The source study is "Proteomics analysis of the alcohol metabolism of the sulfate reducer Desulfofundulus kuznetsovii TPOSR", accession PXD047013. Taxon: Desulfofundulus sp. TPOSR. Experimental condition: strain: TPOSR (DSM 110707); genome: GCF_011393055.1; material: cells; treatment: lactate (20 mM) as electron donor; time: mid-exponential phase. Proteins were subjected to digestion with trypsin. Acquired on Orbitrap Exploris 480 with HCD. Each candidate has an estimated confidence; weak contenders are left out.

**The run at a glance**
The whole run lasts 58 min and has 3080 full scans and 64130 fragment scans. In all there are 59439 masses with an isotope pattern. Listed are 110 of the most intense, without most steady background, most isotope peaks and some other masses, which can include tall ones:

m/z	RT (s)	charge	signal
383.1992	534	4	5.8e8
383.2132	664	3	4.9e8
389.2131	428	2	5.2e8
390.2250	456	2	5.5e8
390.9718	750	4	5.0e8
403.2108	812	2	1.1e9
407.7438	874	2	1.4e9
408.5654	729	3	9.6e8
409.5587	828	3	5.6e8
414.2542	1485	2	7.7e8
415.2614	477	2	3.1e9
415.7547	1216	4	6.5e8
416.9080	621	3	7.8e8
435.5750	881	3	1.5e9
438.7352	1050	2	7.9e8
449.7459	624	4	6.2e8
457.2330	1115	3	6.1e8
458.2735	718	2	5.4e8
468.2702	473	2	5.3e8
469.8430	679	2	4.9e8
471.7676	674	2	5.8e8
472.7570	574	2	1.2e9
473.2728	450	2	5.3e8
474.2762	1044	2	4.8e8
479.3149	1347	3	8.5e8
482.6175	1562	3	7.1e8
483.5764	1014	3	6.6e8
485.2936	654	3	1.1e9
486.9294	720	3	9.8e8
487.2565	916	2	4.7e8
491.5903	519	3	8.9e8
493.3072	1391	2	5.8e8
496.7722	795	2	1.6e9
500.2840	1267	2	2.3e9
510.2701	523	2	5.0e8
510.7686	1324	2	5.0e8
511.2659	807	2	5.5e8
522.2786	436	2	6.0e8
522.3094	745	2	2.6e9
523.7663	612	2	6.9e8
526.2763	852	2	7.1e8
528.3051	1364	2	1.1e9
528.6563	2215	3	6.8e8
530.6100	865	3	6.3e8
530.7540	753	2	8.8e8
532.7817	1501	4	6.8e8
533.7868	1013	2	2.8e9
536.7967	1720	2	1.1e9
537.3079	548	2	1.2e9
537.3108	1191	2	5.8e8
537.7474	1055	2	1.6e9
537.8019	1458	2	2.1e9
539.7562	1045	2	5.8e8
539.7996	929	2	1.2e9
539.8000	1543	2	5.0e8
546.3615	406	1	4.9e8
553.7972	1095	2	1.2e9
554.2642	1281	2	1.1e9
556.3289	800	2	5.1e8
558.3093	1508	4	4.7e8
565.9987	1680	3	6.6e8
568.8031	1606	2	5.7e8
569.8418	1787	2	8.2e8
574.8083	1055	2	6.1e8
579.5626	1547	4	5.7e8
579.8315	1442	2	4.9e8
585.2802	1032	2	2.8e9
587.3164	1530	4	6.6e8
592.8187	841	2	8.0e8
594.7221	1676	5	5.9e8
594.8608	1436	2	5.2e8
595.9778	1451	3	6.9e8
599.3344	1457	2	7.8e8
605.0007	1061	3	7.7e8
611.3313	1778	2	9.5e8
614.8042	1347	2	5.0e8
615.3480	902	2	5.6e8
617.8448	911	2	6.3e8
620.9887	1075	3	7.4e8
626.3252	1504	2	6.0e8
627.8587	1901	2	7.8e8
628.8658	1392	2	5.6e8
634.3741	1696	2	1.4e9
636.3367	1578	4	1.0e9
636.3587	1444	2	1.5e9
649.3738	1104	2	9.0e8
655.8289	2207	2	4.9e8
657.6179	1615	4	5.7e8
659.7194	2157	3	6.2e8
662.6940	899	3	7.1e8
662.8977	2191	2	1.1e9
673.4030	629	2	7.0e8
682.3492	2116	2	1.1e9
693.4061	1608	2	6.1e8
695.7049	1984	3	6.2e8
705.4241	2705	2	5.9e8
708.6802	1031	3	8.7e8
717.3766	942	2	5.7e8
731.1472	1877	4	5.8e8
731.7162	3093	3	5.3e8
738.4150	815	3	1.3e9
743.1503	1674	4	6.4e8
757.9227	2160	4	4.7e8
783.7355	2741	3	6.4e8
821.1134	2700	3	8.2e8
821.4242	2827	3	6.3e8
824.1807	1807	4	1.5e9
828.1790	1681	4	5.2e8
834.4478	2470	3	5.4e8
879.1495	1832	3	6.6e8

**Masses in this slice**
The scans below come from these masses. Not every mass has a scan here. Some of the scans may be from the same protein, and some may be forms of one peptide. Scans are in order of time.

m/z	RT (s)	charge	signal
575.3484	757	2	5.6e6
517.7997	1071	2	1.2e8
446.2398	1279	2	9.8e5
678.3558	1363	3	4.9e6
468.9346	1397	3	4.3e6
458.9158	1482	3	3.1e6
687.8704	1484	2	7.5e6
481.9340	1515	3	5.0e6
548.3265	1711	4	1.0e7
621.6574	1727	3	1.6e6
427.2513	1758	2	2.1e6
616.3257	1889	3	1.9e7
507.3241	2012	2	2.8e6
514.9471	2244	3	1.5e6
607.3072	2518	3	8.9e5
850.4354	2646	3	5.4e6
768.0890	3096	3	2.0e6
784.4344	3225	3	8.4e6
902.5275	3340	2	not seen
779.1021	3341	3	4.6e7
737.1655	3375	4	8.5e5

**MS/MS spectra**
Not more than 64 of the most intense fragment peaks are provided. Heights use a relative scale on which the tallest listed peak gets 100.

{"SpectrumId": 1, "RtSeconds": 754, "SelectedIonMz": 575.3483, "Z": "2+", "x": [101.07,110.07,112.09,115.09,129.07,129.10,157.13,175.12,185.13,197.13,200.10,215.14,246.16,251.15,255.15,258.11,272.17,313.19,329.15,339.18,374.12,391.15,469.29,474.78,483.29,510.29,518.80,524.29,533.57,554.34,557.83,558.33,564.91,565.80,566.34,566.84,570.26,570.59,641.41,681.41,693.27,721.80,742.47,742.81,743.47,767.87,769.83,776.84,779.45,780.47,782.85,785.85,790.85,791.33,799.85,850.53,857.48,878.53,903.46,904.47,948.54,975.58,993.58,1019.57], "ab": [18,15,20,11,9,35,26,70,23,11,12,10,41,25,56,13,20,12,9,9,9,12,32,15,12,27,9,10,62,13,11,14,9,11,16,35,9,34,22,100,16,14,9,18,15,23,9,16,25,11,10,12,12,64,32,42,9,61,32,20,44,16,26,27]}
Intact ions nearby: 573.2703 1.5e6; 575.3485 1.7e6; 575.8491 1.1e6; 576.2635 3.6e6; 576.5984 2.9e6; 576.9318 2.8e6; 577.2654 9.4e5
Top candidate: IAGARPVNVPR, probability 99%
Protein: Histidinol-phosphate aminotransferase (hisC, A0A1M6IUU5, Desulfofundulus thermosubterraneus)
Ions assigned:
101.07,int AG-CO
112.09,imm R-NH3
129.07,int AG
157.13,a2
175.12,y1
185.13,b2
197.13,int PV
200.10,int AGA
255.15,y2-NH3
272.17,y2
313.19,b4
469.29,b5
474.78,y9-NH3 2+
483.29,y9 2+
510.29,y10-NH3 2+
518.80,y10 2+
566.34,b6
566.84,prec-NH3 2+
681.41,y6
779.45,b8
850.53,a9
878.53,b9
948.54,y9-NH3
975.58,b10
1019.57,y10-NH3

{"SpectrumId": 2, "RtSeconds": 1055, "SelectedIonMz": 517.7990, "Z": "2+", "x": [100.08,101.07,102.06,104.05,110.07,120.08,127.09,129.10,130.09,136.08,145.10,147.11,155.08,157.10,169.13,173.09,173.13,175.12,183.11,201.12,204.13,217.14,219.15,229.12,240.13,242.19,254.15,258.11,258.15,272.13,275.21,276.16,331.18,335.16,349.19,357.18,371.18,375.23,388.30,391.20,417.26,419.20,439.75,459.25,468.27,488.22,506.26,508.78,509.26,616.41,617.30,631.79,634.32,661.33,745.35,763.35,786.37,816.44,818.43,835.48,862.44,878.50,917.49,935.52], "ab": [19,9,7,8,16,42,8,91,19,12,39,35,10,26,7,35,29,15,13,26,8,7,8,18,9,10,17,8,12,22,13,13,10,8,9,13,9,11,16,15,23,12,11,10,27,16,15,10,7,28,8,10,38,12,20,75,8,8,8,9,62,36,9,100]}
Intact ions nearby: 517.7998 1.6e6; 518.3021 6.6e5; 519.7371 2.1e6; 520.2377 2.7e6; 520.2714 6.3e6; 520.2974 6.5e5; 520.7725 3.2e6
Top candidate: VGDFVELKK, probability 99%
Protein: Bifunctional protein GlmU (glmU, A0A1M6CUI8, Desulfofundulus thermosubterraneus)
Ions assigned:
102.06,imm E
120.08,imm F
129.10,a2
130.09,y1-NH3
147.11,y1
157.10,b2
201.12,int VE-CO
229.12,int VE
242.19,int LK
272.13,b3
275.21,y2
388.30,y3
391.20,a4
419.20,b4
439.75,y7 2+
468.27,y8 2+
616.41,y5
878.50,y7
935.52,y8

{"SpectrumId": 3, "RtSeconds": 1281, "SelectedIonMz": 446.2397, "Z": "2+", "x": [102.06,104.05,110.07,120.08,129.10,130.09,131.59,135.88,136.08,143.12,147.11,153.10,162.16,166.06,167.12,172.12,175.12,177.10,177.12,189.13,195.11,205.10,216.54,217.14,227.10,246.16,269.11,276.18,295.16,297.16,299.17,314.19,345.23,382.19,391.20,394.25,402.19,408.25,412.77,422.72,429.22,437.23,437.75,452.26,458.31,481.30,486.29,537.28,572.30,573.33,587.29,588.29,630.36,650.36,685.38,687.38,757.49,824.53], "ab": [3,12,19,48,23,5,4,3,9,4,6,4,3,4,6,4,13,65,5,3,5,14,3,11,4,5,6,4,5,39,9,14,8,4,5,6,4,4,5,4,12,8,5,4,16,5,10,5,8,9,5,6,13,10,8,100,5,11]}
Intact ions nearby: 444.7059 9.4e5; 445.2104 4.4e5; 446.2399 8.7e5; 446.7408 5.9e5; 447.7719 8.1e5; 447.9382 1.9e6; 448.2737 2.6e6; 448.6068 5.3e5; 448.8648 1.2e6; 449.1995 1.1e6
Top candidate: GFGGDLVAR, probability 99%
Protein: Bifunctional protein GlmU (glmU, A0A1M6CUI8, Desulfofundulus thermosubterraneus)
Ions assigned:
120.08,imm F
175.12,y1
177.10,a2
205.10,b2
246.16,y2
345.23,y3
437.23,prec-H2O 2+
458.31,y4
573.33,y5
630.36,y6
687.38,y7

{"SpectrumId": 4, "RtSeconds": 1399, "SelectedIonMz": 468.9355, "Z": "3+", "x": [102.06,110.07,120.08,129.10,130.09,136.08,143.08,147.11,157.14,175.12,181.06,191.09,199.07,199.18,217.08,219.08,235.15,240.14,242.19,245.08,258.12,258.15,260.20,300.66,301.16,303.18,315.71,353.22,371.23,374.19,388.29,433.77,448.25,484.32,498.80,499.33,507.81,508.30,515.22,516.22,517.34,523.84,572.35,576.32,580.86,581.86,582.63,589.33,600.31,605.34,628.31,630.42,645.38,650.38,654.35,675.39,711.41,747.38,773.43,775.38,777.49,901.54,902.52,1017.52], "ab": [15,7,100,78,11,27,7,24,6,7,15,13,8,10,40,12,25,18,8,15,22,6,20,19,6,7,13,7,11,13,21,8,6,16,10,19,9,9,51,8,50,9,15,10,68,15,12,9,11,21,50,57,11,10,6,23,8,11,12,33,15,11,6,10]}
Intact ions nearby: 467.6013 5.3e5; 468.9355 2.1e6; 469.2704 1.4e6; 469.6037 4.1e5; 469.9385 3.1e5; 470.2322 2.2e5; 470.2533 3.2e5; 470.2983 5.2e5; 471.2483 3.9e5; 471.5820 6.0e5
Top candidate: DENRLFLEKLK, probability 99%
Protein: Histidinol-phosphate aminotransferase (hisC, A0A1M6IUU5, Desulfofundulus thermosubterraneus)
Ions assigned:
102.06,imm E
120.08,imm F
129.10,y1-H2O
130.09,y1-NH3
147.11,y1
217.08,a2
240.14,int EK-H2O
242.19,y2-H2O
245.08,b2
258.12,b4 2+
258.15,int EK
260.20,y2
315.71,y5 2+
353.22,int LEK-H2O
371.23,int LEK
388.29,y3
499.33,y4-H2O
515.22,b4
517.34,y4
523.84,y8 2+
572.35,y9-NH3 2+
580.86,y9 2+
600.31,a5
628.31,b5
630.42,y5
645.38,y10 2+
747.38,a6
775.38,b6
777.49,y6

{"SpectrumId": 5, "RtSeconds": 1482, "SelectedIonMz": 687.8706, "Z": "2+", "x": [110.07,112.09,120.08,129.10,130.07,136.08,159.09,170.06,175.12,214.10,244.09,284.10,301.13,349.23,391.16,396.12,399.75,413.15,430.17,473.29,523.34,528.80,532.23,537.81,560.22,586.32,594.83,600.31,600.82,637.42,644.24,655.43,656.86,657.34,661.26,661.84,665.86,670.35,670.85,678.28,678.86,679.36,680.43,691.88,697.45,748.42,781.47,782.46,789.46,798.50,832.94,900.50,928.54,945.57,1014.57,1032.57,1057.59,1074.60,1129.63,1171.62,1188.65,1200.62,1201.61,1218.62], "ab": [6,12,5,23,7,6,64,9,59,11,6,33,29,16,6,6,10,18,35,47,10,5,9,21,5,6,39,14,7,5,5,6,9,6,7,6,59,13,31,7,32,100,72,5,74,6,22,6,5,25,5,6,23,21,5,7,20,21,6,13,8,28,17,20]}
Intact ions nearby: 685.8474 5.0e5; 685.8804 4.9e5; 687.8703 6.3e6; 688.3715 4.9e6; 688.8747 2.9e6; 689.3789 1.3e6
Top candidate: WNEFTPGLVRR, probability 99%
Protein: Indolepyruvate oxidoreductase subunit IorA (SAMN02745219_02830, A0A1M6KAT7, Desulfofundulus thermosubterraneus)
Ions assigned:
112.09,imm R-NH3
120.08,imm F
159.09,imm W
175.12,y1
244.09,int NE
284.10,b2-NH3
301.13,b2
349.23,y6 2+
391.16,int NEF
399.75,y7 2+
413.15,b3-NH3
430.17,b3
473.29,y8 2+
523.34,int PGLVR
528.80,y9-H2O 2+
537.81,y9 2+
560.22,b4-NH3
586.32,y10-NH3 2+
594.83,y10 2+
600.82,b10 2+
661.26,b5-NH3
678.28,b5
678.86,prec-H2O 2+
679.36,prec-NH3 2+
680.43,y6-NH3
697.45,y6
781.47,y7-NH3
798.50,y7
928.54,y8-NH3
945.57,y8
1057.59,y9-NH3
1074.60,y9
1171.62,y10-NH3
1188.65,y10
1200.62,b10

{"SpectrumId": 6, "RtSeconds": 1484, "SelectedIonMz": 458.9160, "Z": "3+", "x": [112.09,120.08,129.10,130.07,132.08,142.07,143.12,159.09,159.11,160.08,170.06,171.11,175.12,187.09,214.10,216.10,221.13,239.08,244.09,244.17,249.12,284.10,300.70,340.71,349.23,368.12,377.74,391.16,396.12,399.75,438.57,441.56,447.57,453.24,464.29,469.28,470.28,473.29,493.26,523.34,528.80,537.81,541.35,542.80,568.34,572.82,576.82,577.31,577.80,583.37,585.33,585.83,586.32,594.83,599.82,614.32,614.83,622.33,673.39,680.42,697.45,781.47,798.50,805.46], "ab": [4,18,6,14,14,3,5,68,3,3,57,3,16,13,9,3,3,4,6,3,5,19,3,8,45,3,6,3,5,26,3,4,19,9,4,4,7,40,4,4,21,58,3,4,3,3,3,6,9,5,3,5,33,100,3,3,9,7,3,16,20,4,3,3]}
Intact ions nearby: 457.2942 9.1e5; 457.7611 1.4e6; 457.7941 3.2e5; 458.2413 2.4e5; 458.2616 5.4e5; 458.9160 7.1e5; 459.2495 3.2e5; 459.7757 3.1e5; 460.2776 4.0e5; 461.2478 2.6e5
The same neutral mass as scan 5, at another charge and at about the same time. Shared peaks include scan 5's y1, y6, y6 2+, y7, y7 2+, y8 2+, y9 2+ and y10 2+.
Top candidate: WNEFTPGLVRR, probability 99%
Protein: Indolepyruvate oxidoreductase subunit IorA (SAMN02745219_02830, A0A1M6KAT7, Desulfofundulus thermosubterraneus)
Ions assigned:
112.09,imm R-NH3
120.08,imm F
143.12,int GL-CO
159.09,imm W
171.11,int GL
175.12,y1
216.10,int NE-CO
221.13,int FT-CO
244.09,int NE
249.12,int FT
284.10,b2-NH3
300.70,y5 2+
340.71,y6-NH3 2+
349.23,y6 2+
391.16,int NEF
399.75,y7 2+
453.24,prec-NH3 3+
464.29,y8-H2O 2+
473.29,y8 2+
523.34,int PGLVR
528.80,y9-H2O 2+
537.81,y9 2+
583.37,y5-NH3
585.83,y10-H2O 2+
586.32,y10-NH3 2+
594.83,y10 2+
680.42,y6-NH3
697.45,y6
781.47,y7-NH3
798.50,y7

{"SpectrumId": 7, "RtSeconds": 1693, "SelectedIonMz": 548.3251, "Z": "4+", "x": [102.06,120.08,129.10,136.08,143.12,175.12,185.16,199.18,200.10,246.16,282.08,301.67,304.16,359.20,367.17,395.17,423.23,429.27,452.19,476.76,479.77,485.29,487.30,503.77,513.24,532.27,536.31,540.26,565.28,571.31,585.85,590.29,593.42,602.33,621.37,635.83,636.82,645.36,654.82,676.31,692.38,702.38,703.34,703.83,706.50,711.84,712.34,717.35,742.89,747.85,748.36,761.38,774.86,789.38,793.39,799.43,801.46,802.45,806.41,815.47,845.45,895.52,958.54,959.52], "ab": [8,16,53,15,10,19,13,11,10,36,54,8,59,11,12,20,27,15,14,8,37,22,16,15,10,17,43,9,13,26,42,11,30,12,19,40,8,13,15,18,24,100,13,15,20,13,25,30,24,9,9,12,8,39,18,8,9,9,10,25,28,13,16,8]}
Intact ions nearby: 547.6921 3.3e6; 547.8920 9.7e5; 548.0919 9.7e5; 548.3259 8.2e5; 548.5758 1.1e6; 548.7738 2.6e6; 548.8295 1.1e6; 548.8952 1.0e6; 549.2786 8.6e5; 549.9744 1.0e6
Top candidate: LRLPILTLEGDKPNRLDAR, probability 90%
Protein: Benzoyl-CoA reductase/2-hydroxyglutaryl-CoA dehydratase subunit, BcrC/BadD/HgdB (SAMN02745219_02470, A0A1M6J027, Desulfofundulus thermosubterraneus)
Ions assigned:
102.06,imm E
175.12,y1
246.16,y2
476.76,y8-NH3 2+
485.29,y8 2+
571.31,y10 2+
593.42,b5
635.83,y11 2+
692.38,y12 2+
706.50,b6
742.89,y13 2+
799.43,y14 2+
Probable co-eluting peptide: RPDGSYIKFDENAAVIIKDDKSPR/5 at m/z 547.69, with y3 359.20, y5 602.33, b6 676.31, y6 717.35, y7 845.45, y8 958.54

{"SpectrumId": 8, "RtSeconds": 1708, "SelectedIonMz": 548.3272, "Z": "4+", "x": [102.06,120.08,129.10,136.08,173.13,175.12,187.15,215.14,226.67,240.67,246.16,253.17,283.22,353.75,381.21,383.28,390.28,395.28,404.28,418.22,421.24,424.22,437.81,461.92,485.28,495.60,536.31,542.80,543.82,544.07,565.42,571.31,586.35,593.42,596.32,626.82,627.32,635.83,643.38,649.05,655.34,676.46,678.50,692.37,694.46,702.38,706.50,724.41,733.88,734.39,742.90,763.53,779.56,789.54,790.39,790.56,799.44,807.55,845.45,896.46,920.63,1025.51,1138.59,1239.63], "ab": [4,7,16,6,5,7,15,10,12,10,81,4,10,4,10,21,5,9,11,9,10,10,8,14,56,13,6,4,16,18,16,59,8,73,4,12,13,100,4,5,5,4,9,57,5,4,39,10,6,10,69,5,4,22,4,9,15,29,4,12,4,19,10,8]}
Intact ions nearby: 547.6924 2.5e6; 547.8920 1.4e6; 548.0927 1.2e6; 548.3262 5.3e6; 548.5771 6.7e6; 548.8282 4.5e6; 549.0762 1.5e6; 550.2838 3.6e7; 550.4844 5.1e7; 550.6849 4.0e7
The same precursor as scan 7 and at about the same time. Recurring here: scan 7's y1, y2, y8 2+, y10 2+, y11 2+, y12 2+, y13 2+ and y14 2+.
Top candidate: LRLPILTLEGDKPNRLDAR, probability 99%
Protein: Benzoyl-CoA reductase/2-hydroxyglutaryl-CoA dehydratase subunit, BcrC/BadD/HgdB (SAMN02745219_02470, A0A1M6J027, Desulfofundulus thermosubterraneus)
Ions assigned:
102.06,imm E
175.12,y1
187.15,int LT-CO
215.14,int LT
240.67,b4 2+
246.16,y2
253.17,b2-NH3
353.75,b6 2+
381.21,y10 3+
383.28,b3
404.28,b7 2+
421.24,y7 2+
424.22,y11 3+
461.92,y12 3+
485.28,y8 2+
495.60,y13 3+
542.80,y9 2+
543.82,prec-H2O 4+
544.07,prec-NH3 4+
565.42,a5
571.31,y10 2+
593.42,b5
626.82,y11-H2O 2+
627.32,y11-NH3 2+
635.83,y11 2+
649.05,b17 3+
678.50,a6
692.37,y12 2+
706.50,b6
742.90,y13 2+
779.56,a7
789.54,b7-H2O
799.44,y14 2+
807.55,b7
920.63,b8

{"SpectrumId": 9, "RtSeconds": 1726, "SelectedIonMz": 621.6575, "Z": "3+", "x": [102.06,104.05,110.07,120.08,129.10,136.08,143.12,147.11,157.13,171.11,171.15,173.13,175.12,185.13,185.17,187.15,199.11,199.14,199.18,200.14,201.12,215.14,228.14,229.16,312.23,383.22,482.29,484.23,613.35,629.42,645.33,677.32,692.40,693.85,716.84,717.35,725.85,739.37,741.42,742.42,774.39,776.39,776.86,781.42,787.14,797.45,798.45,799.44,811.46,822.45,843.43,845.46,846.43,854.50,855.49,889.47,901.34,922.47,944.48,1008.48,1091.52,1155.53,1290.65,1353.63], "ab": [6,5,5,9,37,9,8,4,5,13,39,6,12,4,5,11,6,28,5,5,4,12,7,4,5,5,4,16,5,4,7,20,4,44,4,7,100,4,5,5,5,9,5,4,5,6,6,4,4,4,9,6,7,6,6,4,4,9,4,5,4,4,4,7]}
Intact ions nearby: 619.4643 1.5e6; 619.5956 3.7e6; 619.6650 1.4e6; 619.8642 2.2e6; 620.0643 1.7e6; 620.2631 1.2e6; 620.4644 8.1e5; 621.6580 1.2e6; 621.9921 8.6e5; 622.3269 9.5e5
Top candidate: VVITPPTFSM(+15.99)YEVHAR, probability 99%
Protein: Histidinol-phosphate aminotransferase (hisC, A0A1M6IUU5, Desulfofundulus thermosubterraneus)
Ions assigned:
102.06,imm E
104.05,imm M
110.07,imm H
120.08,imm F
136.08,imm Y
171.11,int TP-CO
171.15,a2
175.12,y1
187.15,int IT-CO
199.11,int TP
199.14,b2
215.14,int IT
312.23,b3
383.22,y3
482.29,y4
677.32,y11 2+
693.85,y12-CH4SO 2+
716.84,y12-H2O 2+
725.85,y12 2+
774.39,y6
855.49,b8
1155.53,y9
1353.63,y11

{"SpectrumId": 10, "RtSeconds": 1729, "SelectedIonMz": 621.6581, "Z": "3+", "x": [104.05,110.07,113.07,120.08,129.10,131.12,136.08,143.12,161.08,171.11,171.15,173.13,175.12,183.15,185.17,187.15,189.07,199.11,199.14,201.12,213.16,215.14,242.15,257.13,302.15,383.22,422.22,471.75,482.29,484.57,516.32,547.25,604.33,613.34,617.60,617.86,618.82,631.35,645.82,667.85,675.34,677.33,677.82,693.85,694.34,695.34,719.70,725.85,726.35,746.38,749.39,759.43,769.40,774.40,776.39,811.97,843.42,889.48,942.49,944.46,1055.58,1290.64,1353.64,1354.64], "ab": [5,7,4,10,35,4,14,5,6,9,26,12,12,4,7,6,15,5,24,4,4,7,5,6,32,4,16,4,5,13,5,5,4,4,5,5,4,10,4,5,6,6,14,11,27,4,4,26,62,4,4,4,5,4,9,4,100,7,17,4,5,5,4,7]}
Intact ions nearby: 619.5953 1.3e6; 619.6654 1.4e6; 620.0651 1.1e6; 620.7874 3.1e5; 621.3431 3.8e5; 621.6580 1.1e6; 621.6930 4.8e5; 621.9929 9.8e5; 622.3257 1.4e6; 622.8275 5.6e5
Same precursor as scan 9 and at about the same time. Shared peaks include scan 9's b2, y1, y3, y4, y6, y11, y11 2+ and y12 2+.
Top candidate: VVITPPTFSM(+15.99)YEVHAR, probability 90%
Protein: Histidinol-phosphate aminotransferase (hisC, A0A1M6IUU5, Desulfofundulus thermosubterraneus)
Ions assigned:
104.05,imm M
110.07,imm H
120.08,imm F
136.08,imm Y
171.15,a2
175.12,y1
199.14,b2
383.22,y3
482.29,y4
677.33,y11 2+
693.85,y12-CH4SO 2+
725.85,y12 2+
774.40,y6
944.46,y8-CH4SO
1353.64,y11

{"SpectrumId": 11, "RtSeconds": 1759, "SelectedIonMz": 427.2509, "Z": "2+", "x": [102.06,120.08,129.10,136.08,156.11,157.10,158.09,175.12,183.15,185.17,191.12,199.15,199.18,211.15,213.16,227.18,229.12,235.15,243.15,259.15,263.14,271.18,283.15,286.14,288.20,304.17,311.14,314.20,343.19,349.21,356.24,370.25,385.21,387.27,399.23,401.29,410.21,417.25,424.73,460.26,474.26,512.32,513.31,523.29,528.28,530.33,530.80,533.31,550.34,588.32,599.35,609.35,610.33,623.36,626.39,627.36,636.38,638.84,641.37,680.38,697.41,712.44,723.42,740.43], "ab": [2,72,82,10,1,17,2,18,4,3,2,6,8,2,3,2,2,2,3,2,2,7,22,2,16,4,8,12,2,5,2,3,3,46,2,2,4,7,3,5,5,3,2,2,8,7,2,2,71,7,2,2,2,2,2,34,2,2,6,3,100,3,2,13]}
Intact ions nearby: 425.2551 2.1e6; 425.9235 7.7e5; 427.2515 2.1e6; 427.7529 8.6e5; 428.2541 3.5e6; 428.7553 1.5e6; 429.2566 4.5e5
Top candidate: GVFYVLR, probability 99%
Protein: Indolepyruvate oxidoreductase subunit IorA (SAMN02745219_02830, A0A1M6KAT7, Desulfofundulus thermosubterraneus)
Ions assigned:
120.08,imm F
129.10,a2
136.08,imm Y
157.10,b2
158.09,y1-NH3
175.12,y1
185.17,int VL-CO
213.16,int VL
235.15,int YV-CO
263.14,int YV
271.18,y2-NH3
283.15,int FY-CO
288.20,y2
304.17,b3
311.14,int FY
349.21,y5 2+
370.25,y3-NH3
387.27,y3
410.21,int VFY
533.31,y4-NH3
550.34,y4
680.38,y5-NH3
697.41,y5

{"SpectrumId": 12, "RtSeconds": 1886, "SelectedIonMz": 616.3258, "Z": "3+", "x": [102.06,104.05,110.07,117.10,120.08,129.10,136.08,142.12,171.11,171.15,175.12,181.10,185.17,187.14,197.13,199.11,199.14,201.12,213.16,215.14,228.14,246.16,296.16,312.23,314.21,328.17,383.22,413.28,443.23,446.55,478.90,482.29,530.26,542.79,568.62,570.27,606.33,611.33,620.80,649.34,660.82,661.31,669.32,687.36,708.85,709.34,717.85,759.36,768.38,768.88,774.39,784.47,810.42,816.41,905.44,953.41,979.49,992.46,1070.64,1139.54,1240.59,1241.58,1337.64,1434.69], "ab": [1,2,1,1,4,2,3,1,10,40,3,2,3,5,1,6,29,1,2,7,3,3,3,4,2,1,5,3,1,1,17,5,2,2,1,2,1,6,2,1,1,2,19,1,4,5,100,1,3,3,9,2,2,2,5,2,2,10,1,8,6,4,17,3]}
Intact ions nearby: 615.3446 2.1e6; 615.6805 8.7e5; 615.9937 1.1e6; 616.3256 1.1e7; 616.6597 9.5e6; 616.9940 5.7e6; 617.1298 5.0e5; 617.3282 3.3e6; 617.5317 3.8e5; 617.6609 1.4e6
Compared with scan 9, the neutral mass is about 16.00 Da lighter. The peaks in common include scan 9's b2, b3, y1, y3, y4 and y6. Shifted by that mass, divided by the ion's charge: scan 9's y9 to 1139.54, y11 to 1337.64, y11 2+ to 669.32, y12 2+ to 717.85.
Top candidate: VVITPPTFSMYEVHAR, probability 99%
Protein: Histidinol-phosphate aminotransferase (hisC, A0A1M6IUU5, Desulfofundulus thermosubterraneus)
Ions assigned:
102.06,imm E
104.05,imm M
110.07,imm H
120.08,imm F
136.08,imm Y
171.11,int TP-CO
171.15,a2
175.12,y1
181.10,int TP-H2O
185.17,int VI-CO
187.14,int IT-CO
197.13,int IT-H2O
199.11,int TP
199.14,b2
213.16,int VI
215.14,int IT
246.16,y2
296.16,int TPP
312.23,b3
314.21,int VIT
383.22,y3
413.28,b4
443.23,int PPTF
482.29,y4
530.26,int PPTFS
570.27,y9 2+
611.33,y5
620.80,y10 2+
669.32,y11 2+
708.85,y12-H2O 2+
709.34,y12-NH3 2+
717.85,y12 2+
759.36,y13-H2O 2+
768.38,y13 2+
768.88,y13 2+ isotope
774.39,y6
816.41,y14-NH3 2+
905.44,y7
992.46,y8
1139.54,y9
1240.59,y10
1337.64,y11
1434.69,y12

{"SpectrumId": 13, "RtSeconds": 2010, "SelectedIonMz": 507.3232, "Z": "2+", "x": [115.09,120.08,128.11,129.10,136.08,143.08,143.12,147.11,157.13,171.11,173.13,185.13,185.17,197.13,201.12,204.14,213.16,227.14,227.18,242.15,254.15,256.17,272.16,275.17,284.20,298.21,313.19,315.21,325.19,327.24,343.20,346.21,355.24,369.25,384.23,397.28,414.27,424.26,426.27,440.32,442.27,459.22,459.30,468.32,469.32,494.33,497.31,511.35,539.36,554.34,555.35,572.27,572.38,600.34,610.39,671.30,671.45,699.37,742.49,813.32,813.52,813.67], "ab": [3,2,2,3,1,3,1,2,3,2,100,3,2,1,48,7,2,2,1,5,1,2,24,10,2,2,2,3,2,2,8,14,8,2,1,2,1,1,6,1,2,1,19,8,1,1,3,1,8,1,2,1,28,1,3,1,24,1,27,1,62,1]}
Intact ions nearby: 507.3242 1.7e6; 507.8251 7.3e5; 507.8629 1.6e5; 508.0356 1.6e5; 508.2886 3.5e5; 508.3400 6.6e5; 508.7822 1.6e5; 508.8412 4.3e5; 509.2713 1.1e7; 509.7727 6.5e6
Top candidate: SLAAVILAAGK, probability 99%
Protein: Bifunctional protein GlmU (glmU, A0A1M6CUI8, Desulfofundulus thermosubterraneus)
Ions assigned:
115.09,int AA-CO
129.10,y1-H2O
143.08,int AA
143.12,int AV-CO
147.11,y1
157.13,int LA-CO
171.11,int AV
173.13,a2
185.13,int LA
185.17,int VI-CO
201.12,b2
204.14,y2
213.16,int VI
227.18,int IL
242.15,int AAV
254.15,b3-H2O
256.17,int LAA
272.16,b3
275.17,y3
284.20,int AVI
298.21,int ILA
313.19,int LAAG
315.21,a4
325.19,b4-H2O
343.20,b4
346.21,y4
355.24,int LAAV
397.28,int AVIL
414.27,a5
424.26,b5-H2O
442.27,b5
459.30,y5
555.35,b6
572.38,y6
671.45,y7
742.49,y8
813.52,y9

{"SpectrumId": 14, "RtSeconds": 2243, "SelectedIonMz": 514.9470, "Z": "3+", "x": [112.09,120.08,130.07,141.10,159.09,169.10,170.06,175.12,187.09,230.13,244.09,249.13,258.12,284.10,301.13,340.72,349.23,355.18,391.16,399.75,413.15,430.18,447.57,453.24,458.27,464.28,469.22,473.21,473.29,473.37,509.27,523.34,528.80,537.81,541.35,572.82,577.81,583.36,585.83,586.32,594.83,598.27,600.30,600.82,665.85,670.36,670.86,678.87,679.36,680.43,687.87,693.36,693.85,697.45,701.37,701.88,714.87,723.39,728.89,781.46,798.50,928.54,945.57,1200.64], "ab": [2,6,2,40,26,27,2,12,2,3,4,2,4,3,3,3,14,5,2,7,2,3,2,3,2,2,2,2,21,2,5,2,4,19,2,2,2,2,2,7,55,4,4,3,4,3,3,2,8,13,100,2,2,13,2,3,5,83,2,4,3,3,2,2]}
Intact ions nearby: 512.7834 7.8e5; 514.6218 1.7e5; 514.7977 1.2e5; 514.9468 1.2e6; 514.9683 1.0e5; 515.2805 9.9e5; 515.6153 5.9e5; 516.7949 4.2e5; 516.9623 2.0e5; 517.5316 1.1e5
Against scan 5, this peptide measures about 168.09 Da heavier. The peaks in common include that scan's y6, y6 2+, y7, y7 2+, y8, y8 2+, y9 2+ and y10 2+. Shifted by that mass: scan 5's b2 to 469.22 (b4 here), b3 to 598.27 (b5 here).
Top candidate: PAWNEFTPGLVRR, probability 99%
Protein: Indolepyruvate oxidoreductase subunit IorA (SAMN02745219_02830, A0A1M6KAT7, Desulfofundulus thermosubterraneus)
Ions assigned:
112.09,imm R-NH3
120.08,imm F
141.10,a2
159.09,imm W
169.10,b2
175.12,y1
230.13,int AW-CO
244.09,int NE
249.13,int FT
258.12,int AW
301.13,int WN
340.72,y6-NH3 2+
349.23,y6 2+
355.18,b3
391.16,int NEF
399.75,y7 2+
430.18,int WNE
464.28,y8-H2O 2+
469.22,b4
473.29,y8 2+
509.27,prec-NH3 3+
523.34,int PGLVR
528.80,y9-H2O 2+
537.81,y9 2+
583.36,y5-NH3
585.83,y10-H2O 2+
586.32,y10-NH3 2+
594.83,y10 2+
598.27,b5
678.87,y11-H2O 2+
679.36,y11-NH3 2+
680.43,y6-NH3
687.87,y11 2+
697.45,y6
714.87,y12-NH3 2+
723.39,y12 2+
781.46,y7-NH3
798.50,y7
928.54,y8-NH3
945.57,y8

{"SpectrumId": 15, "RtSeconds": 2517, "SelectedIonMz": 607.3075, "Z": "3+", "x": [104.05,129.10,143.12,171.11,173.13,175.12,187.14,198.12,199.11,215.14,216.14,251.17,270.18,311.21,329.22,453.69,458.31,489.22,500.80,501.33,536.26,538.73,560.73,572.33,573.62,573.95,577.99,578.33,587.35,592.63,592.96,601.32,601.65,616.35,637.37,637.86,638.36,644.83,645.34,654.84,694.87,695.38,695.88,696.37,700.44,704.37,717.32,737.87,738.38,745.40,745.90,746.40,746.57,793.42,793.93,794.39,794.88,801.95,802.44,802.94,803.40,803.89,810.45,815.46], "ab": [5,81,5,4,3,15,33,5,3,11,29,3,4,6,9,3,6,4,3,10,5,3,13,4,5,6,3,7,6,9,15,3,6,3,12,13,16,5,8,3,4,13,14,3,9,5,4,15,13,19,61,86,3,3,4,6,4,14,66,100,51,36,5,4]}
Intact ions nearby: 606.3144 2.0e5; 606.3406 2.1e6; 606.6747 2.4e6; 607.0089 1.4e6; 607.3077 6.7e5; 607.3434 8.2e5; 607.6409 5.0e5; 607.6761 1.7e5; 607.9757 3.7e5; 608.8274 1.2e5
Top candidate: TLMGEPAPAVDLEALVR, carrying a potassium ion in place of a proton (+37.956 Da) at an undetermined site, probability 40% / anything else, probability 60%
Protein: Indolepyruvate oxidoreductase subunit IorA (SAMN02745219_02830, A0A1M6KAT7, Desulfofundulus thermosubterraneus), if the peptide is right
Ions assigned:
104.05,imm M
175.12,y1
187.14,a2
215.14,b2
458.31,y4
573.62,y16 3+
573.95,y16 3+ isotope
587.35,y5
700.44,y6
737.87,y14 2+
794.39,y15-H2O 2+
794.88,y15-NH3 2+
803.40,y15 2+
815.46,y7

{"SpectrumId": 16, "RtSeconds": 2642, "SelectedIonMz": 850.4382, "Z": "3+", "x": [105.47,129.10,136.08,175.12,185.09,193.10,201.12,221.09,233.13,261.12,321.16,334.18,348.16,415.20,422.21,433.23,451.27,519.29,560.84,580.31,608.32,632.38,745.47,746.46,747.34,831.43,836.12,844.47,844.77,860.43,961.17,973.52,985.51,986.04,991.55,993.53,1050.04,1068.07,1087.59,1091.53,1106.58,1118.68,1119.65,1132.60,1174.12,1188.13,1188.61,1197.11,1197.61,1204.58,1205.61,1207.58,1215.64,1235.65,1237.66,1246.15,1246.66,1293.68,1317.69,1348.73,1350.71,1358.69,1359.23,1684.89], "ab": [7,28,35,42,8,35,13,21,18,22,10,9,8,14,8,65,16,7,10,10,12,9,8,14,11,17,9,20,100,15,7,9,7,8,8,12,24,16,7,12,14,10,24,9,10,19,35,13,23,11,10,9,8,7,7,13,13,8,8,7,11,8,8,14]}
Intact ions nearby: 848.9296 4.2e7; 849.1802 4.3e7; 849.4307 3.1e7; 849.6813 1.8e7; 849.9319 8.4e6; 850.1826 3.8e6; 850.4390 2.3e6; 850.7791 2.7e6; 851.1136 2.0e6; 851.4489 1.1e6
Top candidate: REEFGQLINQILQDREELYR, probability 90%
Protein: Histidinol-phosphate aminotransferase (hisC, A0A1M6IUU5, Desulfofundulus thermosubterraneus)
Ions assigned:
136.08,imm Y
175.12,y1
321.16,y2-NH3
415.20,b3
433.23,y6 2+
451.27,y3
580.31,y4
608.32,b10 2+
747.34,b6
844.77,prec-NH3 3+
860.43,b7
973.52,b8
985.51,b16 2+
986.04,y16-NH3 2+
1050.04,b17 2+
1068.07,y17 2+
1091.53,y8-NH3
1106.58,b18 2+
1132.60,y18 2+
1188.61,y19-NH3 2+
1197.11,y19 2+
1197.61,b10-H2O
1317.69,y10-NH3
1684.89,b14

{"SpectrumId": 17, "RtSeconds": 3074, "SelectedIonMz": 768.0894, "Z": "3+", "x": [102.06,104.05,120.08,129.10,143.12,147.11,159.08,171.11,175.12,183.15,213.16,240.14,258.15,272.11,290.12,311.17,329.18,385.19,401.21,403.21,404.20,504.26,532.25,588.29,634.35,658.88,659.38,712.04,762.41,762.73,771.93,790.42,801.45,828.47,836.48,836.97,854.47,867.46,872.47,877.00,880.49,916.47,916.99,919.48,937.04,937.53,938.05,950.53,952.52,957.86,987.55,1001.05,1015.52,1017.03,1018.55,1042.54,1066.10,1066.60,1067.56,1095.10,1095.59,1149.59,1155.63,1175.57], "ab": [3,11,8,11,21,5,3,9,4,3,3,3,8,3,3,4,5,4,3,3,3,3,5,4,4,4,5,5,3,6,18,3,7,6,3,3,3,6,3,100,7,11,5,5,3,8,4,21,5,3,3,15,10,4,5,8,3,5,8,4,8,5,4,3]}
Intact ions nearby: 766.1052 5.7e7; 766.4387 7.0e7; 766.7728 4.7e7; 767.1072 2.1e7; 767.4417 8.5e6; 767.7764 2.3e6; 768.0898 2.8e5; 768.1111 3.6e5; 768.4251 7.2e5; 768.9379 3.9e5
Top candidate: LGMTFPLPQGLIRQ(+0.98)FAAGVER, probability 65% / LGMTFPLPQ(+0.98)GLIRQFAAGVER, probability 25%
Positional isomers that this scan does not fully resolve.
Protein: Indolepyruvate oxidoreductase subunit IorA (SAMN02745219_02830, A0A1M6KAT7, Desulfofundulus thermosubterraneus)
Ions assigned (first sequence):
102.06,imm E
104.05,imm M
120.08,imm F
143.12,a2
171.11,b2
175.12,y1
272.11,int GMT-H2O
290.12,int GMT
385.19,b4-H2O
403.21,b4
504.26,int RQ(+0.98)FA
532.25,b5-H2O
659.38,y12 2+
762.41,prec-NH3 3+
762.73,prec-NH3 3+ isotope
771.93,y14 2+
828.47,y15 2+
877.00,y16 2+
950.53,y17 2+
1001.05,y18 2+
1042.54,b10
1095.10,y20 2+
1155.63,b11

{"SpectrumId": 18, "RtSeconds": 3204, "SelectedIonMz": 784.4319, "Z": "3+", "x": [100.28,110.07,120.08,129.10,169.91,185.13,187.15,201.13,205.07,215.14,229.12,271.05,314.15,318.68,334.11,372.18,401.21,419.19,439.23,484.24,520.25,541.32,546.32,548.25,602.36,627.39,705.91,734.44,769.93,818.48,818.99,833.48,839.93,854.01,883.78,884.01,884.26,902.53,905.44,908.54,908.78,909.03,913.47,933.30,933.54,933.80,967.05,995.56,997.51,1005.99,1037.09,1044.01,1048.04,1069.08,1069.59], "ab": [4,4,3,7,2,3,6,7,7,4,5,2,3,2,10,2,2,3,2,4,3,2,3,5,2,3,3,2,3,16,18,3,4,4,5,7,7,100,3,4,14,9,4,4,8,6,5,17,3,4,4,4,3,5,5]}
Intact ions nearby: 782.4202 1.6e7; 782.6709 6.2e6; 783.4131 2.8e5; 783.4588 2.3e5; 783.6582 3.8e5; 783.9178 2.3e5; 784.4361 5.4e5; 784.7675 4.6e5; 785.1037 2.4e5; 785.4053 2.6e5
Top candidate: TLM(+15.99)GEPAPAVDLEALVRALGVGR, probability 90%
Protein: Indolepyruvate oxidoreductase subunit IorA (SAMN02745219_02830, A0A1M6KAT7, Desulfofundulus thermosubterraneus)
Ions assigned:
185.13,int AL
187.15,a2
201.13,int DL-CO
205.07,int M(+15.99)G
215.14,b2
229.12,int DL
334.11,int M(+15.99)GE
419.19,b4
484.24,b5-CH4SO
520.25,a5
548.25,b5
627.39,y12 2+
734.44,y14 2+
818.48,y16 2+
818.99,y16 2+ isotope
854.01,y17 2+
902.53,y18 2+
967.05,y19 2+
995.56,y20 2+
1037.09,y21-CH4SO 2+
1069.08,y21 2+

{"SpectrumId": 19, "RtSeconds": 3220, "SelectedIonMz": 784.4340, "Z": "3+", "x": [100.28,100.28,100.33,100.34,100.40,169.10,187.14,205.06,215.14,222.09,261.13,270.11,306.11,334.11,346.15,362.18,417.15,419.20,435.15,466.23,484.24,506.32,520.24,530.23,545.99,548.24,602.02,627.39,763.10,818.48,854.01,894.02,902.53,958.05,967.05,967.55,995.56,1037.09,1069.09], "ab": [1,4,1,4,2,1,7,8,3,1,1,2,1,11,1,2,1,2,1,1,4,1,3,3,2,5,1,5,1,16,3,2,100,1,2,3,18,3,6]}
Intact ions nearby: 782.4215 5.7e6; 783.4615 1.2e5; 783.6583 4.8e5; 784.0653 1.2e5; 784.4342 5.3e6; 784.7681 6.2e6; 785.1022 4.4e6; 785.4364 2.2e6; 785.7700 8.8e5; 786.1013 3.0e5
The same precursor as scan 18 and at about the same time. The peaks in common include scan 18's b5, y12 2+, y16 2+, y17 2+, y18 2+, y19 2+, y20 2+ and y21 2+.
Top candidate: TLM(+15.99)GEPAPAVDLEALVRALGVGR, probability 90%
Protein: Indolepyruvate oxidoreductase subunit IorA (SAMN02745219_02830, A0A1M6KAT7, Desulfofundulus thermosubterraneus)
Ions assigned:
169.10,int PA
187.14,a2
205.06,int M(+15.99)G
215.14,b2
261.13,int LM(+15.99)
334.11,int M(+15.99)GE
362.18,b3
419.20,b4
484.24,b5-CH4SO
506.32,y10 2+
520.24,a5
530.23,b5-H2O
548.24,b5
627.39,y12 2+
763.10,prec-CH4SO 3+
818.48,y16 2+
854.01,y17 2+
894.02,y18-NH3 2+
902.53,y18 2+
958.05,y19-H2O 2+
967.05,y19 2+
967.55,y19 2+ isotope
995.56,y20 2+
1037.09,y21-CH4SO 2+
1069.09,y21 2+

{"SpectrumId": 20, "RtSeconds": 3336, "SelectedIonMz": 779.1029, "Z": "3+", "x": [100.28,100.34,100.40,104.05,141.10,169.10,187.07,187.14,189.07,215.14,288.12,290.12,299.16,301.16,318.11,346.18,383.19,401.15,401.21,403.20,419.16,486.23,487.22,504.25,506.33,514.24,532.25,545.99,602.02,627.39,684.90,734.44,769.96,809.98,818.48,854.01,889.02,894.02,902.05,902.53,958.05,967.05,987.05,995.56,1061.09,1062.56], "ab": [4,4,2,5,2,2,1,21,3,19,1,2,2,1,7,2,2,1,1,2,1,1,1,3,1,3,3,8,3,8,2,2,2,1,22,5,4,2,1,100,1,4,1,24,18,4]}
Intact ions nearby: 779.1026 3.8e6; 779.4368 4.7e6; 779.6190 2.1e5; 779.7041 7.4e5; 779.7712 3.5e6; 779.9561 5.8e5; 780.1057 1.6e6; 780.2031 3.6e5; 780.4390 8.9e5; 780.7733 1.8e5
Relative to scan 18, this peptide measures about 15.99 Da lighter. Shared peaks include scan 18's b2, y12 2+, y14 2+, y16 2+, y17 2+, y18 2+, y19 2+ and y20 2+. Moved by the same mass, divided by the ion's charge: scan 18's b4 to 403.20, b5 to 532.25, y21 2+ to 1061.09.
Top candidate: TLMGEPAPAVDLEALVRALGVGR, probability 99%
Protein: Indolepyruvate oxidoreductase subunit IorA (SAMN02745219_02830, A0A1M6KAT7, Desulfofundulus thermosubterraneus)
Ions assigned:
104.05,imm M
141.10,int PA-CO
169.10,int PA
187.07,int GE
187.14,a2
189.07,int MG
215.14,b2
318.11,int MGE
346.18,b3
383.19,int PAVD
403.20,b4
504.25,a5
506.33,y10 2+
514.24,b5-H2O
532.25,b5
627.39,y12 2+
684.90,y13 2+
734.44,y14 2+
769.96,y15 2+
809.98,y16-NH3 2+
818.48,y16 2+
854.01,y17 2+
894.02,y18-NH3 2+
902.53,y18 2+
958.05,y19-H2O 2+
967.05,y19 2+
987.05,y20-NH3 2+
995.56,y20 2+
1061.09,y21 2+

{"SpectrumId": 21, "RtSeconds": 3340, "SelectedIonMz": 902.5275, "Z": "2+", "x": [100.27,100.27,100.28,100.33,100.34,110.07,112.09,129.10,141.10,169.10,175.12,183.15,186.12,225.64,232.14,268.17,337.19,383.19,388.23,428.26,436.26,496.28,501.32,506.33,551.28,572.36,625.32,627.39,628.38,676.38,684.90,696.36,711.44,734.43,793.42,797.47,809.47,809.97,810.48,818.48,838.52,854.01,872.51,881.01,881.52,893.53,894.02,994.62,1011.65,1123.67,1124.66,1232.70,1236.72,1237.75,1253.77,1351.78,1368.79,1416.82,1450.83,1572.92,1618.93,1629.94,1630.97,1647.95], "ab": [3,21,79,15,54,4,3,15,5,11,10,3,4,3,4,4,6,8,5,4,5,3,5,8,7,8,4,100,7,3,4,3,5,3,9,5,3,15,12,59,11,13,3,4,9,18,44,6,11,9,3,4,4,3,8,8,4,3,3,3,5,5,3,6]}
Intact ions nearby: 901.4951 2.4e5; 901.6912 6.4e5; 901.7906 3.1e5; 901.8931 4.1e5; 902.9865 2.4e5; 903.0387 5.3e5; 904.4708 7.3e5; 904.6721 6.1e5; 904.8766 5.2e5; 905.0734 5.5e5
Relative to scan 20, the neutral mass is about 531.25 Da lighter. Shared peaks include scan 20's y10 2+, y12 2+, y13 2+, y14 2+, y16 2+ and y17 2+.
Top candidate: PAPAVDLEALVRALGVGR, probability 99%
Protein: Indolepyruvate oxidoreductase subunit IorA (SAMN02745219_02830, A0A1M6KAT7, Desulfofundulus thermosubterraneus)
Ions assigned:
112.09,imm R-NH3
141.10,a2
169.10,b2
175.12,y1
232.14,y2
268.17,int PAV
337.19,b4
383.19,int PAVD
388.23,y4
436.26,b5
496.28,int PAVDL
501.32,y5
506.33,y10 2+
551.28,b6
572.36,y6
625.32,int PAVDLE
627.39,y12 2+
684.90,y13 2+
711.44,y7-NH3
734.43,y14 2+
793.42,b8
809.47,y16-H2O 2+
809.97,y16-NH3 2+
818.48,y16 2+
854.01,y17 2+
893.53,prec-H2O 2+
894.02,prec-NH3 2+
994.62,y10-NH3
1011.65,y10
1123.67,y11-NH3
1232.70,b12
1253.77,y12
1351.78,y13-NH3
1368.79,y13
1416.82,b14
1450.83,y14-NH3
1572.92,b16
1618.93,y16-NH3
1629.94,b17

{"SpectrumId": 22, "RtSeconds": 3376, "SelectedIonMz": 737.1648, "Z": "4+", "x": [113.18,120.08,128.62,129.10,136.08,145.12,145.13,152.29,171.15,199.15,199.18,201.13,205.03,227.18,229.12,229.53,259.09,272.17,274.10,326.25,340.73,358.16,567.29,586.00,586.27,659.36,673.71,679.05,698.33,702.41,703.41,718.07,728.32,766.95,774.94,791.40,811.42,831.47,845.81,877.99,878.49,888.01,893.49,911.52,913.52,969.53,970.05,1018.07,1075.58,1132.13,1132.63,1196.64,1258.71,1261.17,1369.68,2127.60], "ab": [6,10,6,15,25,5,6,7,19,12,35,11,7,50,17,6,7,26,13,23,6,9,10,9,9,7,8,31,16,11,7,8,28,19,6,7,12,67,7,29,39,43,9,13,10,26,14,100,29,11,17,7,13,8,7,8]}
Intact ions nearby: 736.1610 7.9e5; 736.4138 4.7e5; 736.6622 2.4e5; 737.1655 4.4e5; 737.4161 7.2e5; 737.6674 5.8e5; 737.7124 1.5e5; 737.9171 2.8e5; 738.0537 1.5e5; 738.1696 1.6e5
Top candidate: LLVVEELDPYIEEFVRGLGLEVTGKK, probability 90%
Protein: Indolepyruvate oxidoreductase subunit IorA (SAMN02745219_02830, A0A1M6KAT7, Desulfofundulus thermosubterraneus)
Ions assigned:
120.08,imm F
129.10,y1-H2O
136.08,imm Y
171.15,int VV-CO
199.15,int VV
199.18,a2
201.13,int VT
227.18,b2
229.12,int VE
259.09,int EE
326.25,b3
358.16,int VEE
679.05,y18 3+
702.41,y13 2+
766.95,y14 2+
831.47,y15 2+
888.01,y16 2+
893.49,b8-H2O
911.52,b8
969.53,y17 2+
1018.07,y18 2+
1075.58,y19 2+
1132.13,y20 2+
1132.63,y20 2+ isotope
1196.64,y21 2+
1261.17,y22 2+

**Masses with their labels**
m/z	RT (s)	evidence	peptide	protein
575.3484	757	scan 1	IAGARPVNVPR	hisC
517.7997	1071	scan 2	VGDFVELKK	glmU
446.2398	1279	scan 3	GFGGDLVAR	glmU
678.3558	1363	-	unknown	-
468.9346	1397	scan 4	DENRLFLEKLK	hisC
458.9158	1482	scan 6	WNEFTPGLVRR	Indolepyruvate oxidoreductase subunit IorA (A0A1M6KAT7)
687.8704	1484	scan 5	WNEFTPGLVRR	Indolepyruvate oxidoreductase subunit IorA (A0A1M6KAT7)
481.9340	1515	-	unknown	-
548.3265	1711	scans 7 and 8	LRLPILTLEGDKPNRLDAR	Benzoyl-CoA reductase/2-hydroxyglutaryl-CoA dehydratase subunit, BcrC/BadD/HgdB (A0A1M6J027)
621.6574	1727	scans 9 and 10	VVITPPTFSM(+15.99)YEVHAR	hisC
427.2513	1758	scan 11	GVFYVLR	Indolepyruvate oxidoreductase subunit IorA (A0A1M6KAT7)
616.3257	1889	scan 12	VVITPPTFSMYEVHAR	hisC
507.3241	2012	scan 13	SLAAVILAAGK	glmU
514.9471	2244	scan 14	PAWNEFTPGLVRR	Indolepyruvate oxidoreductase subunit IorA (A0A1M6KAT7)
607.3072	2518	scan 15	TLMGEPAPAVDLEALVR with a potassium ion in place of a proton (+37.956 Da) (unlocalised) (only a guess)	Indolepyruvate oxidoreductase subunit IorA (A0A1M6KAT7), if the peptide is right
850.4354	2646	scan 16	REEFGQLINQILQDREELYR	hisC
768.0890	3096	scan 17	LGMTFPLPQGLIRQ(+0.98)FAAGVER (site uncertain)	Indolepyruvate oxidoreductase subunit IorA (A0A1M6KAT7)
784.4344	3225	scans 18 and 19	TLM(+15.99)GEPAPAVDLEALVRALGVGR	Indolepyruvate oxidoreductase subunit IorA (A0A1M6KAT7)
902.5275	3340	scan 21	PAPAVDLEALVRALGVGR	Indolepyruvate oxidoreductase subunit IorA (A0A1M6KAT7)
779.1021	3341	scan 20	TLMGEPAPAVDLEALVRALGVGR	Indolepyruvate oxidoreductase subunit IorA (A0A1M6KAT7)
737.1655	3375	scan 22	LLVVEELDPYIEEFVRGLGLEVTGKK	Indolepyruvate oxidoreductase subunit IorA (A0A1M6KAT7)

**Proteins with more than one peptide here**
- Scans 1, 4, 9, 10, 12 and 16: 4 peptides of Histidinol-phosphate aminotransferase (hisC, A0A1M6IUU5, Desulfofundulus thermosubterraneus). These scans cover residues 107-133, 263-282 and 342-352 of its 357 residues.
- Scans 2, 3 and 13: 3 peptides of Bifunctional protein GlmU (glmU, A0A1M6CUI8, Desulfofundulus thermosubterraneus). These scans cover residues 2-12, 53-61 and 343-351 of its 461 residues.
- Scans 5, 6, 11, 14, 17, 18, 19, 20, 21 and 22: 7 peptides of Indolepyruvate oxidoreductase subunit IorA (SAMN02745219_02830, A0A1M6KAT7, Desulfofundulus thermosubterraneus). These scans cover residues 253-299, 302-314, 364-370 and 472-494 of its 597 residues. Scan 15 may belong here too.